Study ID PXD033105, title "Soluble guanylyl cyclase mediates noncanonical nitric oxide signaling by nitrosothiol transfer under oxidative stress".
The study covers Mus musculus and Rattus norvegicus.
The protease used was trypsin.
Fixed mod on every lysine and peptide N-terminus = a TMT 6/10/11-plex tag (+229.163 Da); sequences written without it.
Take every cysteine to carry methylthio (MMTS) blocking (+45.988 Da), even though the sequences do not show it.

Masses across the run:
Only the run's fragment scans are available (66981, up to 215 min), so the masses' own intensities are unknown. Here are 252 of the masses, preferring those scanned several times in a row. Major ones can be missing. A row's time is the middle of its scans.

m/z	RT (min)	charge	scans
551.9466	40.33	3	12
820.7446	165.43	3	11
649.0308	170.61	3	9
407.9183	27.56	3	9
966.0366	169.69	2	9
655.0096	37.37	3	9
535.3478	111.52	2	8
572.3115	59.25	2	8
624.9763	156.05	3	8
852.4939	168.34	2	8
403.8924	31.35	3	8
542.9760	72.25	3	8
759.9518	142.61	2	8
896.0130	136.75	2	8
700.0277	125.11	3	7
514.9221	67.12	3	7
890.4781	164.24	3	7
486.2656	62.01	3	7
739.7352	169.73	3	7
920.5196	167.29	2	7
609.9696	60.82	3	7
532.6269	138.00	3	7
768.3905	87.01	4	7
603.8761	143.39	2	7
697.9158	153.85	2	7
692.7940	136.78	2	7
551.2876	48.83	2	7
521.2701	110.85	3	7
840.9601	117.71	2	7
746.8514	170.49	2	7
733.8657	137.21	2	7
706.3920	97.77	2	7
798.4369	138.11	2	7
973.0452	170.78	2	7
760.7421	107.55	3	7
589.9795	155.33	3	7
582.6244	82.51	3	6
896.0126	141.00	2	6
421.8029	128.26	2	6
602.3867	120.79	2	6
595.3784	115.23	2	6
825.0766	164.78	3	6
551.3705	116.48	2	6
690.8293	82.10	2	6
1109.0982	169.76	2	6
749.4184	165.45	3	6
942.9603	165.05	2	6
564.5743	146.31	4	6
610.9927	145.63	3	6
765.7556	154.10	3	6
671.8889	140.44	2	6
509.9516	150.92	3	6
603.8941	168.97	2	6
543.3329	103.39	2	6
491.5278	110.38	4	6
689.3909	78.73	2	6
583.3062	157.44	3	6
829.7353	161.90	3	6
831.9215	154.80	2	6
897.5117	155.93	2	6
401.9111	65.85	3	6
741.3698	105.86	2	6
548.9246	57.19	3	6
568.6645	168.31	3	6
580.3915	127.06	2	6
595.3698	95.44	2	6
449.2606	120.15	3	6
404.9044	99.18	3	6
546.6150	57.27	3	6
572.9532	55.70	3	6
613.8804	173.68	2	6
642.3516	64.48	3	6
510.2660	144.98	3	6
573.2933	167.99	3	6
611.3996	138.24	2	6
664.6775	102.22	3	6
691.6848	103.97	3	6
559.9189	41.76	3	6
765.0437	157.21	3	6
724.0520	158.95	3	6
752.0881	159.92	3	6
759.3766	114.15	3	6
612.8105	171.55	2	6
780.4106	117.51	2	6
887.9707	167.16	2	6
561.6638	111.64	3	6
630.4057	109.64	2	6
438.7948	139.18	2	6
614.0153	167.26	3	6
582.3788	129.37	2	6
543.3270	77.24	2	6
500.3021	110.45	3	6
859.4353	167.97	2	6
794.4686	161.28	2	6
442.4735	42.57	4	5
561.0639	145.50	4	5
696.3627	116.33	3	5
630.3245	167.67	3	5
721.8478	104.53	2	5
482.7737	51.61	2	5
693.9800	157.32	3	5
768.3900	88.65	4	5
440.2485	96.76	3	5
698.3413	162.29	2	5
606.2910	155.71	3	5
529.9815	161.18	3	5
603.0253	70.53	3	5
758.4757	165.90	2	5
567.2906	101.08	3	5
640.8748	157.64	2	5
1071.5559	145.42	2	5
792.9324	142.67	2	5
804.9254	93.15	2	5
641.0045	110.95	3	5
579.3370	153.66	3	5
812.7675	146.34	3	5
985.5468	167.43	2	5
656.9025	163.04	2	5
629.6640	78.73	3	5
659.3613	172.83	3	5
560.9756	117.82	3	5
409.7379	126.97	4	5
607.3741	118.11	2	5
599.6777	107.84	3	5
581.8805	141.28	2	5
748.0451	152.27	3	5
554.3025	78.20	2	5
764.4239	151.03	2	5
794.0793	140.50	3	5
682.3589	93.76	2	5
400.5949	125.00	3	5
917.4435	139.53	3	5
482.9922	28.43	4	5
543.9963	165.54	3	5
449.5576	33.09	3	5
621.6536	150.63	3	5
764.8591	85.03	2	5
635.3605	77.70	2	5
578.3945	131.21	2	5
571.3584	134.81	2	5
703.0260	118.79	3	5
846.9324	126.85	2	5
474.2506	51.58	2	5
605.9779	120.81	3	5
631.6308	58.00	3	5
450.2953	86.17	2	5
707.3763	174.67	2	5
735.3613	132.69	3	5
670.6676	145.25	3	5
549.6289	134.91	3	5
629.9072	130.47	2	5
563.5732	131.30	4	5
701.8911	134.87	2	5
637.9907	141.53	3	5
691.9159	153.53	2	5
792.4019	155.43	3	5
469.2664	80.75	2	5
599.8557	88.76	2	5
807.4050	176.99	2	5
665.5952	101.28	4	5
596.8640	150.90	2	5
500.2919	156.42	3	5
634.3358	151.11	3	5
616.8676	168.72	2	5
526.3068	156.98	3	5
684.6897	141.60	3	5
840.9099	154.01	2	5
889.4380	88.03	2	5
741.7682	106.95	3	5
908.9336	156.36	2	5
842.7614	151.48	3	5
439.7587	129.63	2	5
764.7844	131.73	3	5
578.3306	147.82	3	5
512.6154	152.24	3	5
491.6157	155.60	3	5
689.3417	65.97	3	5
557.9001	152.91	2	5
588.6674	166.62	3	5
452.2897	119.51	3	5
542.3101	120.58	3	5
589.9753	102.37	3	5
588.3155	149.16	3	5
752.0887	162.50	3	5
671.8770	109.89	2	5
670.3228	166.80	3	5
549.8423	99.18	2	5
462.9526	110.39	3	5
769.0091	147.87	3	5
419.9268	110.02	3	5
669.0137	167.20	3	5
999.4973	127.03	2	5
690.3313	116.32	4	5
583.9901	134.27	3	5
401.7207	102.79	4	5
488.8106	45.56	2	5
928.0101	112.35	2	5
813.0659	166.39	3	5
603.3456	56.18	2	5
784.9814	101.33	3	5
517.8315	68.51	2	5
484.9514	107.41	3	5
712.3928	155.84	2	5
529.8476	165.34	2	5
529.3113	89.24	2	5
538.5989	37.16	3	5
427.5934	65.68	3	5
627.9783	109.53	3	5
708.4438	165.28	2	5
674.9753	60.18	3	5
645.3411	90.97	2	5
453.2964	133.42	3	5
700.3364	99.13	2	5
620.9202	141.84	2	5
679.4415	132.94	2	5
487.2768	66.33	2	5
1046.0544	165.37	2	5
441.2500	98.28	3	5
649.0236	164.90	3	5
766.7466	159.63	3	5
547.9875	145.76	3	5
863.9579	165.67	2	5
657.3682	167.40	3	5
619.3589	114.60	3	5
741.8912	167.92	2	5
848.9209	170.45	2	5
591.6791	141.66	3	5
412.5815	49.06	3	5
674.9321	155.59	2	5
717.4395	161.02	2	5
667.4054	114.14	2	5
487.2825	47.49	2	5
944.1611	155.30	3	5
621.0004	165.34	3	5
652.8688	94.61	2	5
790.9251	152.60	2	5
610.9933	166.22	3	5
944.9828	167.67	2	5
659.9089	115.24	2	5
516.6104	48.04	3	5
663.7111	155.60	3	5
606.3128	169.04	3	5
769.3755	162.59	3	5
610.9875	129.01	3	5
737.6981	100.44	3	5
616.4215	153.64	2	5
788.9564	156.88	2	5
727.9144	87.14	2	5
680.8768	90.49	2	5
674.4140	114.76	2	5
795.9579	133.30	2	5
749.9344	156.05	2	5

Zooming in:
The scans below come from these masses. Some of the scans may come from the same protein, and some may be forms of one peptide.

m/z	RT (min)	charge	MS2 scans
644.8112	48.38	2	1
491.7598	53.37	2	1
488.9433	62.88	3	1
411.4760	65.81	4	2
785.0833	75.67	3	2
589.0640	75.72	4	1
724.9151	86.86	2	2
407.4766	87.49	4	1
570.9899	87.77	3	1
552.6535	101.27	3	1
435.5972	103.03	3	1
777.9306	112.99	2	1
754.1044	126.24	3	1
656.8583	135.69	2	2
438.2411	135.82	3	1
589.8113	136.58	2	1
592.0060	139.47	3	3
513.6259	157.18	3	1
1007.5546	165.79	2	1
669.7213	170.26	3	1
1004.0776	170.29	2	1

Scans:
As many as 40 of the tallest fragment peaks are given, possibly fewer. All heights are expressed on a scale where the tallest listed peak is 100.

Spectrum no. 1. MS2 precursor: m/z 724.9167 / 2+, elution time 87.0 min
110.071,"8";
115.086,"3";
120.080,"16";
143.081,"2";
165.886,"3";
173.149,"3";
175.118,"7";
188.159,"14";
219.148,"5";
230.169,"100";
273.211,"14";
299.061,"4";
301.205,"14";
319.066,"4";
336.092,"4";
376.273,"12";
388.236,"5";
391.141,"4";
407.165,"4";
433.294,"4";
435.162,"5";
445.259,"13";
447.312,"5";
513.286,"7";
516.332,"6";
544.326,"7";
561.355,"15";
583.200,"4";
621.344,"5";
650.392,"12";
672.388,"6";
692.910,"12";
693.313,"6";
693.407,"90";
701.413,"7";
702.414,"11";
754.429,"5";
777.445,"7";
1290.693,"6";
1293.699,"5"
Possible identities: {"ASGVQAQMAK": "99%"}
Assigned peaks: 376.273 y(1) +K | 447.312 y(2) +A | 777.445 y(5) +AQM | 301.205 b(1) +A | 388.236 b(2) +S | 445.259 b(3) +G | 544.326 b(4) +V | 672.388 b(5) +Q | 273.211 a(1) | 516.332 a(4) | 230.169 cleaved tag

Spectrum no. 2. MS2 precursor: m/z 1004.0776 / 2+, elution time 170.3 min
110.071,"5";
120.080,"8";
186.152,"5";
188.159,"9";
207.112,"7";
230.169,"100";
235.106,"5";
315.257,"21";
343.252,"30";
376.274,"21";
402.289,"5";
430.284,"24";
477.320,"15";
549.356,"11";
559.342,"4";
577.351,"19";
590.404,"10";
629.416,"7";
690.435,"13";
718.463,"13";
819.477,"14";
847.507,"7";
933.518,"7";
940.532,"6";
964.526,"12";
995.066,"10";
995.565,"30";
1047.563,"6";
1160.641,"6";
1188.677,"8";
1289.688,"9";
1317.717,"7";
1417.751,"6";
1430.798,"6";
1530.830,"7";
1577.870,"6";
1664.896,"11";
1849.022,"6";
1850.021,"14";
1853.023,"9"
Possible identities: {"ISFLENNLEQLTK": "99%"}
Assigned peaks: 376.274 y(1) +K | 477.320 y(2) +T | 590.404 y(3) +L | 718.463 y(4) +Q | 847.507 y(5) +E | 1188.677 y(8) +NNL | 1317.717 y(9) +E | 1430.798 y(10) +L | 1577.870 y(11) +F | 1664.896 y(12) +S | 343.252 b(1) +I | 430.284 b(2) +S | 577.351 b(3) +F | 690.435 b(4) +L | 819.477 b(5) +E | 933.518 b(6) +N | 1047.563 b(7) +N | 1160.641 b(8) +L | 1289.688 b(9) +E | 1417.751 b(10) +Q | 1530.830 b(11) +L | 559.342 b(3)-18 | 315.257 a(1) | 402.289 a(2) | 549.356 a(3) | 995.066 prec-18^2 | 995.565 prec-17^2 | 207.112 SF-28 internal | 235.106 SF internal | 120.080 immonium F | 230.169 cleaved tag

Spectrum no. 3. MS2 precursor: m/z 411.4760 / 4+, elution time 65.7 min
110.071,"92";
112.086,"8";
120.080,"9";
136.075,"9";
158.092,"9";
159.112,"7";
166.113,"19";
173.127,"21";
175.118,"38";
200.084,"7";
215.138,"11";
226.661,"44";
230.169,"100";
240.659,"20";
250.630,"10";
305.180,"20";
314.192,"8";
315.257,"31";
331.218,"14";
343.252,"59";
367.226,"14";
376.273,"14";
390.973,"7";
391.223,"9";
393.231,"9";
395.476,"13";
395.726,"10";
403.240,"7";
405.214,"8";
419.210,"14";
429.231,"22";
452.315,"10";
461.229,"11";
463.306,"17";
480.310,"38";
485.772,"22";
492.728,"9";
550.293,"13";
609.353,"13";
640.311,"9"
Possible identities: {"LHELTVM[Oxidation]QDRR": "99%"}
Assigned peaks: 175.118 y(1) +R | 331.218 y(2) +R | 166.113 y(2)^2 | 461.229 y(7)^2 | 343.252 b(1) +L | 480.310 b(2) +H | 240.659 b(2)^2 | 609.353 b(3) +E | 305.180 b(3)^2 | 158.092 y(1)-17 | 314.192 y(2)-17 | 429.231 y(7)-64^2 | 403.240 b(5)-18^2 | 315.257 a(1) | 452.315 a(2) | 395.476 prec-64^4 | 215.138 LT internal | 110.071 immonium H | 112.086 immonium R-17 | 230.169 cleaved tag | 395.726 prec-64^4 isotope

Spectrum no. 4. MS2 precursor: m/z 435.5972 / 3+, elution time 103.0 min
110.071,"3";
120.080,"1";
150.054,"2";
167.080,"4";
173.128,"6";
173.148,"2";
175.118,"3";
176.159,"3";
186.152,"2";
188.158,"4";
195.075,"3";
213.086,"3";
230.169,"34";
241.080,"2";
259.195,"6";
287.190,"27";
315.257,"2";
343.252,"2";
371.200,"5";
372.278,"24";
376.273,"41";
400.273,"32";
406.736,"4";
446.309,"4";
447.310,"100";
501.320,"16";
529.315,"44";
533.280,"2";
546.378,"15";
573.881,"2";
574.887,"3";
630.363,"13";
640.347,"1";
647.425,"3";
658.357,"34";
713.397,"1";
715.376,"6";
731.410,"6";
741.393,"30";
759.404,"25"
Possible identities: {"GLEETVAK": "99%"}
Assigned peaks: 376.273 y(1) +K | 447.310 y(2) +A | 546.378 y(3) +V | 647.425 y(4) +T | 287.190 b(1) +G | 400.273 b(2) +L | 529.315 b(3) +E | 658.357 b(4) +E | 759.404 b(5) +T | 640.347 b(4)-18 | 741.393 b(5)-18 | 259.195 a(1) | 372.278 a(2) | 501.320 a(3) | 630.363 a(4) | 731.410 a(5) | 230.169 cleaved tag

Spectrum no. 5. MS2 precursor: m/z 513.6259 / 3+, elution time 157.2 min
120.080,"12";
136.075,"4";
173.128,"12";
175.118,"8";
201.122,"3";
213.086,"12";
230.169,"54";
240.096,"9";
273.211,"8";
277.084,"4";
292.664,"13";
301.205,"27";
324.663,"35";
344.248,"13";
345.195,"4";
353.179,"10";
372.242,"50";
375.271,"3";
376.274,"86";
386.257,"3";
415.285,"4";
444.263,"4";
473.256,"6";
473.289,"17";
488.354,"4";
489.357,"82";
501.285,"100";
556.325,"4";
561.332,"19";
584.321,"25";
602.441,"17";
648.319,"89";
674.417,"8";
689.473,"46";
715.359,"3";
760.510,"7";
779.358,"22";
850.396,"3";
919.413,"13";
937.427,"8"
Possible identities: {"AAEM[Oxidation]MASLLK": "99%"}
Assigned peaks: 376.274 y(1) +K | 489.357 y(2) +L | 602.441 y(3) +L | 689.473 y(4) +S | 760.510 y(5) +A | 584.321 y(8)^2 +EM[Oxidation]M | 301.205 b(1) +A | 372.242 b(2) +A | 501.285 b(3) +E | 648.319 b(4) +M[Oxidation] | 779.358 b(5) +M | 850.396 b(6) +A | 937.427 b(7) +S | 715.359 b(5)-64 | 919.413 b(7)-18 | 273.211 a(1) | 344.248 a(2) | 473.289 a(3) | 173.128 SL-28 internal | 201.122 SL internal | 277.084 EM[Oxidation] internal | 230.169 cleaved tag

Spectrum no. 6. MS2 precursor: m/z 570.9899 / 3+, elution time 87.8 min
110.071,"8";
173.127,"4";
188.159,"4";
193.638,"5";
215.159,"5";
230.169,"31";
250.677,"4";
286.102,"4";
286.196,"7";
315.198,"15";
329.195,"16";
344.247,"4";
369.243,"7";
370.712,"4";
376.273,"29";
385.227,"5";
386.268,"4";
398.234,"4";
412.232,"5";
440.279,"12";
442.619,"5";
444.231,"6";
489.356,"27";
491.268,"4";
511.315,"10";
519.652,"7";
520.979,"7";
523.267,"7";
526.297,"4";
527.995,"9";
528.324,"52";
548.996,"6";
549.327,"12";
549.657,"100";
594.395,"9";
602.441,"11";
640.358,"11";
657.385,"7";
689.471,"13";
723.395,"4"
Against scan 5, the neutral mass is about 172.09 Da heavier. Recurring here: that scan's y(1), y(2), y(3) and y(4).
Possible identities: {"RAAEM[Oxidation]M[Oxidation]ASLLK": "99%"}
Assigned peaks: 376.273 y(1) +K | 489.356 y(2) +L | 602.441 y(3) +L | 689.471 y(4) +S | 386.268 b(1) +R | 193.638 b(1)^2 | 657.385 b(4) +AAE | 329.195 b(4)^2 | 440.279 b(2)-17 | 511.315 b(3)-17 | 640.358 b(4)-17 | 549.657 prec-64^3 | 230.169 cleaved tag

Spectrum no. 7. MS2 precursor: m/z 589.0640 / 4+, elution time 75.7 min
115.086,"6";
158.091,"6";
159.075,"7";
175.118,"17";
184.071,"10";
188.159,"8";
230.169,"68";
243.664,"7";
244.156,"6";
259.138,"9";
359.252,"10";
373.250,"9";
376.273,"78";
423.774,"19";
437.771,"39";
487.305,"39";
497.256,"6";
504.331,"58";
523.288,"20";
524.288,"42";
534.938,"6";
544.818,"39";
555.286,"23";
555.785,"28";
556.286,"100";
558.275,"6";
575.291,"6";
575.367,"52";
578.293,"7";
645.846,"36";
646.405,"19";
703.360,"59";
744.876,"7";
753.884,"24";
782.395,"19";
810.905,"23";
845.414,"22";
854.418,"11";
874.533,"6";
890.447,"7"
Possible identities: {"KSAEVDSDDTGGSAAQK": "99%"}
Assigned peaks: 376.273 y(1) +K | 504.331 y(2) +Q | 575.367 y(3) +A | 646.405 y(4) +A | 373.250 b(3)^2 +KSA | 874.533 b(4) +E | 437.771 b(4)^2 | 487.305 b(5)^2 +V | 544.818 b(6)^2 +D | 645.846 b(8)^2 +SD | 703.360 b(9)^2 +D | 753.884 b(10)^2 +T | 782.395 b(11)^2 +G | 810.905 b(12)^2 +G | 854.418 b(13)^2 +S | 244.156 y(2)-17^2 | 744.876 b(10)-18^2 | 845.414 b(13)-18^2 | 159.075 SA internal | 230.169 cleaved tag

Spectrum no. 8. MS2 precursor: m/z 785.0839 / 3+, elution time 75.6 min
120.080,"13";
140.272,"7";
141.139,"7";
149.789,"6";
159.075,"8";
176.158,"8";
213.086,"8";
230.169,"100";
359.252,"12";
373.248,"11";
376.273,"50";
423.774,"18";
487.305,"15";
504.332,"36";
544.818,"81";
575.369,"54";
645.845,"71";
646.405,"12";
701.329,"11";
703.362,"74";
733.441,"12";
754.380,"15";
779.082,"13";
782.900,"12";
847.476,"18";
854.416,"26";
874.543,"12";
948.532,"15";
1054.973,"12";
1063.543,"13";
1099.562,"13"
Same neutral mass as scan 7, in a different charge state and at about the same time. Shared peaks include scan 7's b(6)^2, b(8)^2, b(9)^2, b(13)^2, y(1), y(2), y(3) and y(4).
Possible identities: {"KSAEVDSDDTGGSAAQK": "99%"}
Assigned peaks: 376.273 y(1) +K | 504.332 y(2) +Q | 575.369 y(3) +A | 646.405 y(4) +A | 733.441 y(5) +S | 847.476 y(7) +GG | 948.532 y(8) +T | 1063.543 y(9) +D | 373.248 b(3)^2 +KSA | 874.543 b(4) +E | 487.305 b(5)^2 +V | 544.818 b(6)^2 +D | 645.845 b(8)^2 +SD | 703.362 b(9)^2 +D | 854.416 b(13)^2 | 359.252 y(1)-17 | 779.082 prec-18^3 | 159.075 SA internal | 230.169 cleaved tag

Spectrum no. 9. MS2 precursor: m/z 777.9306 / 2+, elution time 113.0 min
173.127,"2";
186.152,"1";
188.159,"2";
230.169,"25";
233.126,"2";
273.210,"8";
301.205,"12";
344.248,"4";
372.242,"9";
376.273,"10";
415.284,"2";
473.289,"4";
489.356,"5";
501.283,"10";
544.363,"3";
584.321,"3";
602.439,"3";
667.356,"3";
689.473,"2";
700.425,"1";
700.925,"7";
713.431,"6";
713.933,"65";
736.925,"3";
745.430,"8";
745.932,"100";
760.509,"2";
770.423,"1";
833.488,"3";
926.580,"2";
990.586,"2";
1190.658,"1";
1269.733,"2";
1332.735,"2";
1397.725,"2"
Relative to scan 5, this peptide measures about 15.99 Da heavier. Recurring here: that scan's b(1), b(2), b(3), y(1), y(2), y(3), y(4) and y(5).
Possible identities: {"AAEM[Oxidation]M[Oxidation]ASLLK": "99%"}
Assigned peaks: 376.273 y(1) +K | 489.356 y(2) +L | 602.439 y(3) +L | 689.473 y(4) +S | 760.509 y(5) +A | 301.205 b(1) +A | 372.242 b(2) +A | 501.283 b(3) +E | 1190.658 y(9)-64 | 584.321 b(4)-64 | 273.210 a(1) | 344.248 a(2) | 473.289 a(3) | 745.932 prec-64^2 | 230.169 cleaved tag

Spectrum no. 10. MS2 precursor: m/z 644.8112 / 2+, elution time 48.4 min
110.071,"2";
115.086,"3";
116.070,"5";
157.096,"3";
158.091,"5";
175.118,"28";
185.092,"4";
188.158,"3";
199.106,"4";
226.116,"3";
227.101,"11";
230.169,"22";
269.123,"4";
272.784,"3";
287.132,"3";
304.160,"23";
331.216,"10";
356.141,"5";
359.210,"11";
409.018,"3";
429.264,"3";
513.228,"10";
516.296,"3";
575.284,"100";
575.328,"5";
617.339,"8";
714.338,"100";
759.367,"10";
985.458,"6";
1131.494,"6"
Possible identities: {"ETDPSPEER": "99%"}
Assigned peaks: 175.118 y(1) +R | 304.160 y(2) +E | 714.338 y(6) | 359.210 b(1) +E | 575.284 b(3) +TD | 759.367 b(5) +PS | 985.458 b(7) +PE | 158.091 y(1)-17 | 287.132 y(2)-17 | 513.228 y(4)-17 | 331.216 a(1) | 157.096 PS-28 internal | 185.092 PS internal | 199.106 PE-28 internal | 227.101 PE internal | 356.141 PEE internal | 230.169 cleaved tag

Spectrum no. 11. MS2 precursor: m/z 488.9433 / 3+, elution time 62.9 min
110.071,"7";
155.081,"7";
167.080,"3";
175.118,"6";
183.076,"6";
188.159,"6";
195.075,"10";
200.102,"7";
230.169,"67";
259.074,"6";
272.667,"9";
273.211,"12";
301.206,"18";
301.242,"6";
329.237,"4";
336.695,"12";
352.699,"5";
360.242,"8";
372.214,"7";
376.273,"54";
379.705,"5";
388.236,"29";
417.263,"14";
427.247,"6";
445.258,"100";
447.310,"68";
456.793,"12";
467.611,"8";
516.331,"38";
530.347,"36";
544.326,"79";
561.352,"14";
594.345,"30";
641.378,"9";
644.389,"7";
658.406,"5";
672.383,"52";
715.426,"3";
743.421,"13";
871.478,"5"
Compared with scan 1, the neutral mass is about 15.99 Da heavier. The peaks in common include scan 1's b(1), b(2), b(3), b(4), b(5), y(1) and y(2).
Possible identities: {"ASGVQAQM[Oxidation]AK": "99%"}
Assigned peaks: 376.273 y(1) +K | 447.310 y(2) +A | 594.345 y(3) +M[Oxidation] | 301.206 b(1) +A | 388.236 b(2) +S | 445.258 b(3) +G | 544.326 b(4) +V | 672.383 b(5) +Q | 743.421 b(6) +A | 871.478 b(7) +Q | 530.347 y(3)-64 | 658.406 y(4)-64 | 427.247 b(3)-18 | 273.211 a(1) | 360.242 a(2) | 417.263 a(3) | 516.331 a(4) | 644.389 a(5) | 715.426 a(6) | 467.611 prec-64^3 | 200.102 QA internal | 230.169 cleaved tag

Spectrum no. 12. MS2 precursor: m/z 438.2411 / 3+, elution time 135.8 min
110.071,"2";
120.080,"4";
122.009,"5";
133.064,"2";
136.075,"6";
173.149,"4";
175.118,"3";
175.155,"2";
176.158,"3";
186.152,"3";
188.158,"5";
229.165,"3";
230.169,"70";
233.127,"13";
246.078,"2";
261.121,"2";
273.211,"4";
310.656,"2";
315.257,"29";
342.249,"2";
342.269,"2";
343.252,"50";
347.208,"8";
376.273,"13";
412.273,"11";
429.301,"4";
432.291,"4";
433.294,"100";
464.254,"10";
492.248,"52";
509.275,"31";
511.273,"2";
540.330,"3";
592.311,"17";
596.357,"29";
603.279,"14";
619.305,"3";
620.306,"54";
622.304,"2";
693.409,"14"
Possible identities: {"LCQPYGK": "99%"}
Assigned peaks: 376.273 y(1) +K | 433.294 y(2) +G | 596.357 y(3) +Y | 693.409 y(4) +P | 347.208 y(4)^2 | 343.252 b(1) +L | 492.248 b(2) +C | 620.306 b(3) +Q | 603.279 b(3)-17 | 315.257 a(1) | 464.254 a(2) | 592.311 a(3) | 233.127 PY-28 internal | 261.121 PY internal | 136.075 immonium Y | 230.169 cleaved tag

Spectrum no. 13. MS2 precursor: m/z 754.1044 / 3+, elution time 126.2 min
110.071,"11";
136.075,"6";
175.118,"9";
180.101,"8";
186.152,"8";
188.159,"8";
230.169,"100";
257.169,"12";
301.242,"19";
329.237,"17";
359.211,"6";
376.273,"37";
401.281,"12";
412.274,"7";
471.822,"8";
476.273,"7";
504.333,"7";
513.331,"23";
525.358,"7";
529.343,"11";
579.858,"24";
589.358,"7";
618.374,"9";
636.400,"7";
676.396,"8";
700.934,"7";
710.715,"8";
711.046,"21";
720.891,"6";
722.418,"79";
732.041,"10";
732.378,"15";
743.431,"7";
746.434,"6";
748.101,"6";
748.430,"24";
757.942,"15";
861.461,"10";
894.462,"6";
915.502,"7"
Possible identities: {"EKLITDLQDQNQK": "99%"}
Assigned peaks: 376.273 y(1) +K | 504.333 y(2) +Q | 618.374 y(3) +N | 746.434 y(4) +Q | 861.461 y(5) +D | 359.211 b(1) +E | 471.822 b(4)^2 +KLI | 579.858 b(6)^2 +TD | 636.400 b(7)^2 +L | 757.942 b(9)^2 +QD | 748.101 prec-18^3 | 748.430 prec-17^3 | 230.169 cleaved tag

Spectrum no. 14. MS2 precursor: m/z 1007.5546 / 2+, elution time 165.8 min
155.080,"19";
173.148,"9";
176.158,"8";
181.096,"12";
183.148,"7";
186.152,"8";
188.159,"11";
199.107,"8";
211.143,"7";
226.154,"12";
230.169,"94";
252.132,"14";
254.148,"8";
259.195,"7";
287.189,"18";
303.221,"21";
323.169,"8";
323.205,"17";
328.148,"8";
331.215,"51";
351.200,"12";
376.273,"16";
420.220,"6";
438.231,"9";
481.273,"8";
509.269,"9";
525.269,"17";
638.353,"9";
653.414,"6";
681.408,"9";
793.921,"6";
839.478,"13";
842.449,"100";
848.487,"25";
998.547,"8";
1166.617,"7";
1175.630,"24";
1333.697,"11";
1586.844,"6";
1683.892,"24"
Possible identities: {"TPPGVSAPTEPLLCK": "99%"}
Assigned peaks: 376.273 y(1) +K | 525.269 y(2) +C | 638.353 y(3) +L | 848.487 y(5) +PL | 1175.630 y(8) +PTE | 1333.697 y(10) +SA | 1586.844 y(13) +PGV | 793.921 y(13)^2 | 1683.892 y(14) +P | 842.449 y(14)^2 | 331.215 b(1) +T | 681.408 b(5) | 839.478 b(7) +SA | 1166.617 b(10) +PTE | 303.221 a(1) | 653.414 a(5) | 998.547 prec-18^2 | 155.080 PG internal | 181.096 PT-18 internal | 183.148 PL-28 internal | 199.107 PT internal | 211.143 PL internal | 252.132 PPG internal | 254.148 PGV internal | 328.148 PTE internal | 351.200 PPGV internal | 438.231 PPGVS internal | 509.269 PPGVSA internal | 230.169 cleaved tag

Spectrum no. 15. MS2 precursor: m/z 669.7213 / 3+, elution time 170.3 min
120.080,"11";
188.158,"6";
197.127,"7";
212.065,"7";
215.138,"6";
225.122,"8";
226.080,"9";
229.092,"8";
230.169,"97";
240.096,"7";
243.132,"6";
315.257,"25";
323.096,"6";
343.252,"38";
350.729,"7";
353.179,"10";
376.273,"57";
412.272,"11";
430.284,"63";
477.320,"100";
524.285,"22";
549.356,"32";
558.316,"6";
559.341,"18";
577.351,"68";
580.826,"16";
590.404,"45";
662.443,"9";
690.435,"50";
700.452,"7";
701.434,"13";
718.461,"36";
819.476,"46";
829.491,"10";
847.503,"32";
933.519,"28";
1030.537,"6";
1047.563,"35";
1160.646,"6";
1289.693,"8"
Same neutral mass as scan 2, at another charge and at about the same time. Shared peaks include that scan's b(7), b(8), b(9), y(1), y(2), y(3), y(4) and y(5).
Possible identities: {"ISFLENNLEQLTK": "99%"}
Assigned peaks: 376.273 y(1) +K | 477.320 y(2) +T | 590.404 y(3) +L | 718.461 y(4) +Q | 847.503 y(5) +E | 343.252 b(1) +I | 430.284 b(2) +S | 577.351 b(3) +F | 690.435 b(4) +L | 819.476 b(5) +E | 933.519 b(6) +N | 1047.563 b(7) +N | 1160.646 b(8) +L | 1289.693 b(9) +E | 700.452 y(4)-18 | 701.434 y(4)-17 | 350.729 y(4)-18^2 | 829.491 y(5)-18 | 412.272 b(2)-18 | 559.341 b(3)-18 | 1030.537 b(7)-17 | 315.257 a(1) | 549.356 a(3) | 662.443 a(4) | 197.127 LT-18 internal | 215.138 LT internal | 225.122 LE-18 internal | 229.092 NN internal | 243.132 LE internal | 120.080 immonium F | 230.169 cleaved tag

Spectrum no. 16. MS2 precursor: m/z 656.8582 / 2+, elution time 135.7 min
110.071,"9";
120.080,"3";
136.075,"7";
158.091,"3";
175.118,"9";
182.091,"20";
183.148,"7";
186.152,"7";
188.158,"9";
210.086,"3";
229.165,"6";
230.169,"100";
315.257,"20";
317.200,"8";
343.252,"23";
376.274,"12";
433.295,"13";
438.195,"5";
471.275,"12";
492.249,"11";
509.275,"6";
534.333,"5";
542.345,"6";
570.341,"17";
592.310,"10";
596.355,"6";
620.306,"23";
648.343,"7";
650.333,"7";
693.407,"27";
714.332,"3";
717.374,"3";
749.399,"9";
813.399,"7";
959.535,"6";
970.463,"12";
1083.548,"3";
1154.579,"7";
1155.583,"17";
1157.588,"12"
The same neutral mass as scan 12, at another charge and at about the same time. Shared peaks include scan 12's b(1), b(2), b(3), y(1), y(2), y(3) and y(4).
Possible identities: {"LCQPYGK": "99%"}
Assigned peaks: 376.274 y(1) +K | 433.295 y(2) +G | 596.355 y(3) +Y | 693.407 y(4) +P | 970.463 y(6) +CQ | 343.252 b(1) +L | 492.249 b(2) +C | 620.306 b(3) +Q | 315.257 a(1) | 592.310 a(3) | 648.343 prec-17^2 | 136.075 immonium Y | 230.169 cleaved tag

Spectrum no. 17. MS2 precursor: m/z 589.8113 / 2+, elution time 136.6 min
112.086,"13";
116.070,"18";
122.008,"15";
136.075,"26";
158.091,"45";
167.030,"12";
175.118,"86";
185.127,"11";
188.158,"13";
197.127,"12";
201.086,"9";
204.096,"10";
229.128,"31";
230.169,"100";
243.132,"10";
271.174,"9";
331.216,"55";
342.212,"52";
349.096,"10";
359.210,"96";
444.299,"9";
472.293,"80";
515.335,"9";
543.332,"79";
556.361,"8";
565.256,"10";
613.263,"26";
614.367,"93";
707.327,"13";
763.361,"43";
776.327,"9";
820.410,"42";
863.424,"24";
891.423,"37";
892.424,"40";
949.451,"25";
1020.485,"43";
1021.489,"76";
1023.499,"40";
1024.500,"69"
Possible identities: {"ELAACQLR": "99%"}
Assigned peaks: 175.118 y(1) +R | 565.256 y(4) +CQL | 707.327 y(6) +AA | 820.410 y(7) +L | 359.210 b(1) +E | 472.293 b(2) +L | 543.332 b(3) +A | 614.367 b(4) +A | 763.361 b(5) +C | 891.423 b(6) +Q | 158.091 y(1)-17 | 271.174 y(2)-17 | 331.216 a(1) | 444.299 a(2) | 515.335 a(3) | 863.424 a(6) | 185.127 LA internal | 349.096 ACQ internal | 112.086 immonium R-17 | 230.169 cleaved tag | 892.424 b(6) isotope

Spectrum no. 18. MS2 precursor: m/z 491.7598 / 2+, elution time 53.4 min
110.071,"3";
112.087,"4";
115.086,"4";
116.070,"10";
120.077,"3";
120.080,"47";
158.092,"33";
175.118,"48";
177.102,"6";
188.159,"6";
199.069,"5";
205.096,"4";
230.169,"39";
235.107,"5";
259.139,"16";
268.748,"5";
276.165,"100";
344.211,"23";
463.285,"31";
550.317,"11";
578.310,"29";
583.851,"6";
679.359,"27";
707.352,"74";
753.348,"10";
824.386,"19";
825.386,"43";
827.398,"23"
Possible identities: {"GGFSETR": "65%"}
Assigned peaks: 175.118 y(1) +R | 276.165 y(2) +T | 344.211 b(2) +GG | 578.310 b(4) +FS | 707.352 b(5) +E | 158.092 y(1)-17 | 259.139 y(2)-17 | 463.285 a(3) | 550.317 a(4) | 679.359 a(5) | 177.102 GF-28 internal | 205.096 GF internal | 235.107 FS internal | 112.087 immonium R-17 | 120.080 immonium F | 230.169 cleaved tag

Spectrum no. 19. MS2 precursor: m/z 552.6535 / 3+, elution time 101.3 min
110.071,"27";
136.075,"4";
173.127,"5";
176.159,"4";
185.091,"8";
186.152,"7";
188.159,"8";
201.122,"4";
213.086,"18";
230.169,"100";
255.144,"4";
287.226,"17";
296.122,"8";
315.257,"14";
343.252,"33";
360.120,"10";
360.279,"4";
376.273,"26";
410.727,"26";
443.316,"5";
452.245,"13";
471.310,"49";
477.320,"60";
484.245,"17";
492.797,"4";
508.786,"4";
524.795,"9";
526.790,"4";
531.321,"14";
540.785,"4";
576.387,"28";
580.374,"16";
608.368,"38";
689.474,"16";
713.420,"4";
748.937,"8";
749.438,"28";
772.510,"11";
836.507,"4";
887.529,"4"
Possible identities: {"LQHPDM[Oxidation]LVTK": "99%"}
Assigned peaks: 376.273 y(1) +K | 477.320 y(2) +T | 576.387 y(3) +V | 689.474 y(4) +L | 836.507 y(5) +M[Oxidation] | 524.795 y(7)^2 +PD | 343.252 b(1) +L | 471.310 b(2) +Q | 608.368 b(3) +H | 410.727 b(5)^2 +PD | 484.245 b(6)^2 +M[Oxidation] | 540.785 b(7)^2 +L | 772.510 y(5)-64 | 887.529 y(6)-64 | 492.797 y(7)-64^2 | 315.257 a(1) | 443.316 a(2) | 580.374 a(3) | 531.321 prec-64^3 | 173.127 VT-28 internal | 185.091 PD-28 internal | 201.122 VT internal | 213.086 PD internal | 360.120 PDM[Oxidation] internal | 110.071 immonium H | 230.169 cleaved tag

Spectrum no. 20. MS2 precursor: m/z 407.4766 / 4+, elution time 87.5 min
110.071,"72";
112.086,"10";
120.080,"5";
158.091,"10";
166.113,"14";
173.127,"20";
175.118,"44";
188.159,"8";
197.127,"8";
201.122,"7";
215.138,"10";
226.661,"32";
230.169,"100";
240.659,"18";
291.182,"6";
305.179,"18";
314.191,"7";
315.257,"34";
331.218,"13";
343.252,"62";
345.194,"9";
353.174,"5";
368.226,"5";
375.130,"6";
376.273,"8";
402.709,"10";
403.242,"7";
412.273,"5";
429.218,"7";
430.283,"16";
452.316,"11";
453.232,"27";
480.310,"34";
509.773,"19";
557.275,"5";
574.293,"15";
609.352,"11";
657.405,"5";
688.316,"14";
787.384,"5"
Compared with scan 3, this peptide measures about 16.00 Da lighter. Recurring here: that scan's b(1), b(2), b(2)^2, b(3), b(3)^2, y(1), y(2) and y(2)^2. Shifted by that mass, divided by the ion's charge: that scan's y(7)^2 to 453.232.
Possible identities: {"LHELTVMQDRR": "99%"}
Assigned peaks: 175.118 y(1) +R | 331.218 y(2) +R | 166.113 y(2)^2 | 353.174 y(5)^2 +MQD | 402.709 y(6)^2 +V | 453.232 y(7)^2 +T | 509.773 y(8)^2 +L | 574.293 y(9)^2 +E | 343.252 b(1) +L | 480.310 b(2) +H | 240.659 b(2)^2 | 609.352 b(3) +E | 305.179 b(3)^2 | 158.091 y(1)-17 | 314.191 y(2)-17 | 429.218 y(3)-17 | 557.275 y(4)-17 | 688.316 y(5)-17 | 787.384 y(6)-17 | 403.242 b(5)-18^2 | 315.257 a(1) | 452.316 a(2) | 173.127 TV-28 internal | 197.127 LT-18 internal | 201.122 TV internal | 215.138 LT internal | 375.130 MQD internal | 110.071 immonium H | 112.086 immonium R-17 | 230.169 cleaved tag

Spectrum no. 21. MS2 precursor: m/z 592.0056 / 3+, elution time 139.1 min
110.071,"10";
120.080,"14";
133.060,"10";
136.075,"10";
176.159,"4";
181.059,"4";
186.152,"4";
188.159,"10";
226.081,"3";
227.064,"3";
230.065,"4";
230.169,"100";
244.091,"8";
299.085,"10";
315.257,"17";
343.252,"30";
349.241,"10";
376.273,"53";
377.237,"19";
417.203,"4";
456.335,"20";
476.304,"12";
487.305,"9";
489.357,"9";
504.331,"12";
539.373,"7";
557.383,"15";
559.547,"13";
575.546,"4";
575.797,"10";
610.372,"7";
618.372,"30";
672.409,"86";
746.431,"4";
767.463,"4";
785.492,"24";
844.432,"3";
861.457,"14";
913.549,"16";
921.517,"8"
Against scan 13, this peptide measures about 486.30 Da lighter. The peaks in common include that scan's y(1), y(2), y(3), y(4) and y(5).
Possible identities: {"LITDLQDQNQK": "99%"}
Assigned peaks: 376.273 y(1) +K | 504.331 y(2) +Q | 618.372 y(3) +N | 746.431 y(4) +Q | 861.457 y(5) +D | 343.252 b(1) +L | 456.335 b(2) +I | 557.383 b(3) +T | 672.409 b(4) +D | 785.492 b(5) +L | 913.549 b(6) +Q | 487.305 y(2)-17 | 844.432 y(5)-17 | 539.373 b(3)-18 | 315.257 a(1) | 244.091 QD internal | 230.169 cleaved tag

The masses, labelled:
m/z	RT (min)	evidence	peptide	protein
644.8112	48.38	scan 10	ETDPSPEER	Epb41l1
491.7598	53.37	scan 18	GGFSETR (uncertain)	Epb41l1, if the peptide is right
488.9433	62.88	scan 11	ASGVQAQM[Oxidation]AK	Rbms1 (or a close relative)
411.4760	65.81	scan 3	LHELTVM[Oxidation]QDRR	Kif5b
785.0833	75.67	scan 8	KSAEVDSDDTGGSAAQK	Kif5b
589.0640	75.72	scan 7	KSAEVDSDDTGGSAAQK	Kif5b
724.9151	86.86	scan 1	ASGVQAQMAK	Rbms1 (or a close relative)
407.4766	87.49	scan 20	LHELTVMQDRR	Kif5b
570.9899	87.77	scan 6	RAAEM[Oxidation]M[Oxidation]ASLLK	Kif5b
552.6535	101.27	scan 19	LQHPDM[Oxidation]LVTK	Epb41l1
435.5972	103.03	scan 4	GLEETVAK	Kif5b
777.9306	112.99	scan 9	AAEM[Oxidation]M[Oxidation]ASLLK	Kif5b
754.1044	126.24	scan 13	EKLITDLQDQNQK	Kif5b
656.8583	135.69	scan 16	LCQPYGK	Rbms1 (or a close relative)
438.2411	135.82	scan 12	LCQPYGK	Rbms1 (or a close relative)
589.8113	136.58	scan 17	ELAACQLR	Kif5b
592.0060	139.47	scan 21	LITDLQDQNQK	Kif5b
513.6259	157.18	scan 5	AAEM[Oxidation]MASLLK	Kif5b
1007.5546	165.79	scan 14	TPPGVSAPTEPLLCK	Rbms1
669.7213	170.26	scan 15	ISFLENNLEQLTK	Kif5b (or a close relative)
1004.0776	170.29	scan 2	ISFLENNLEQLTK	Kif5b (or a close relative)

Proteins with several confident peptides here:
- Scans 1, 11, 12, 14 and 16: 3 peptides of RNA-binding motif, single-stranded-interacting protein 1 (Rbms1, Q5PQP1, Rattus norvegicus). These scans cover residues 81-87, 125-134 and 208-222 of its 403 residues. 2 of the peptides could also come from a close relative.
- Scans 2, 3, 4, 5, 6, 7, 8, 9, 13, 15, 17, 20 and 21: 9 peptides of Kinesin-1 heavy chain (Kif5b, Q2PQA9, Rattus norvegicus). These scans cover residues 550-560, 628-635, 727-739, 765-775, 784-791, 813-829 and 832-844 of its 963 residues. 1 of the peptides could also come from a close relative.
- Scans 10 and 19: 2 peptides of Band 4.1-like protein 1 (Epb41l1, Q9WTP0, Rattus norvegicus). These scans cover residues 849-858 and 864-872 of its 879 residues. Scan 18 may belong here too.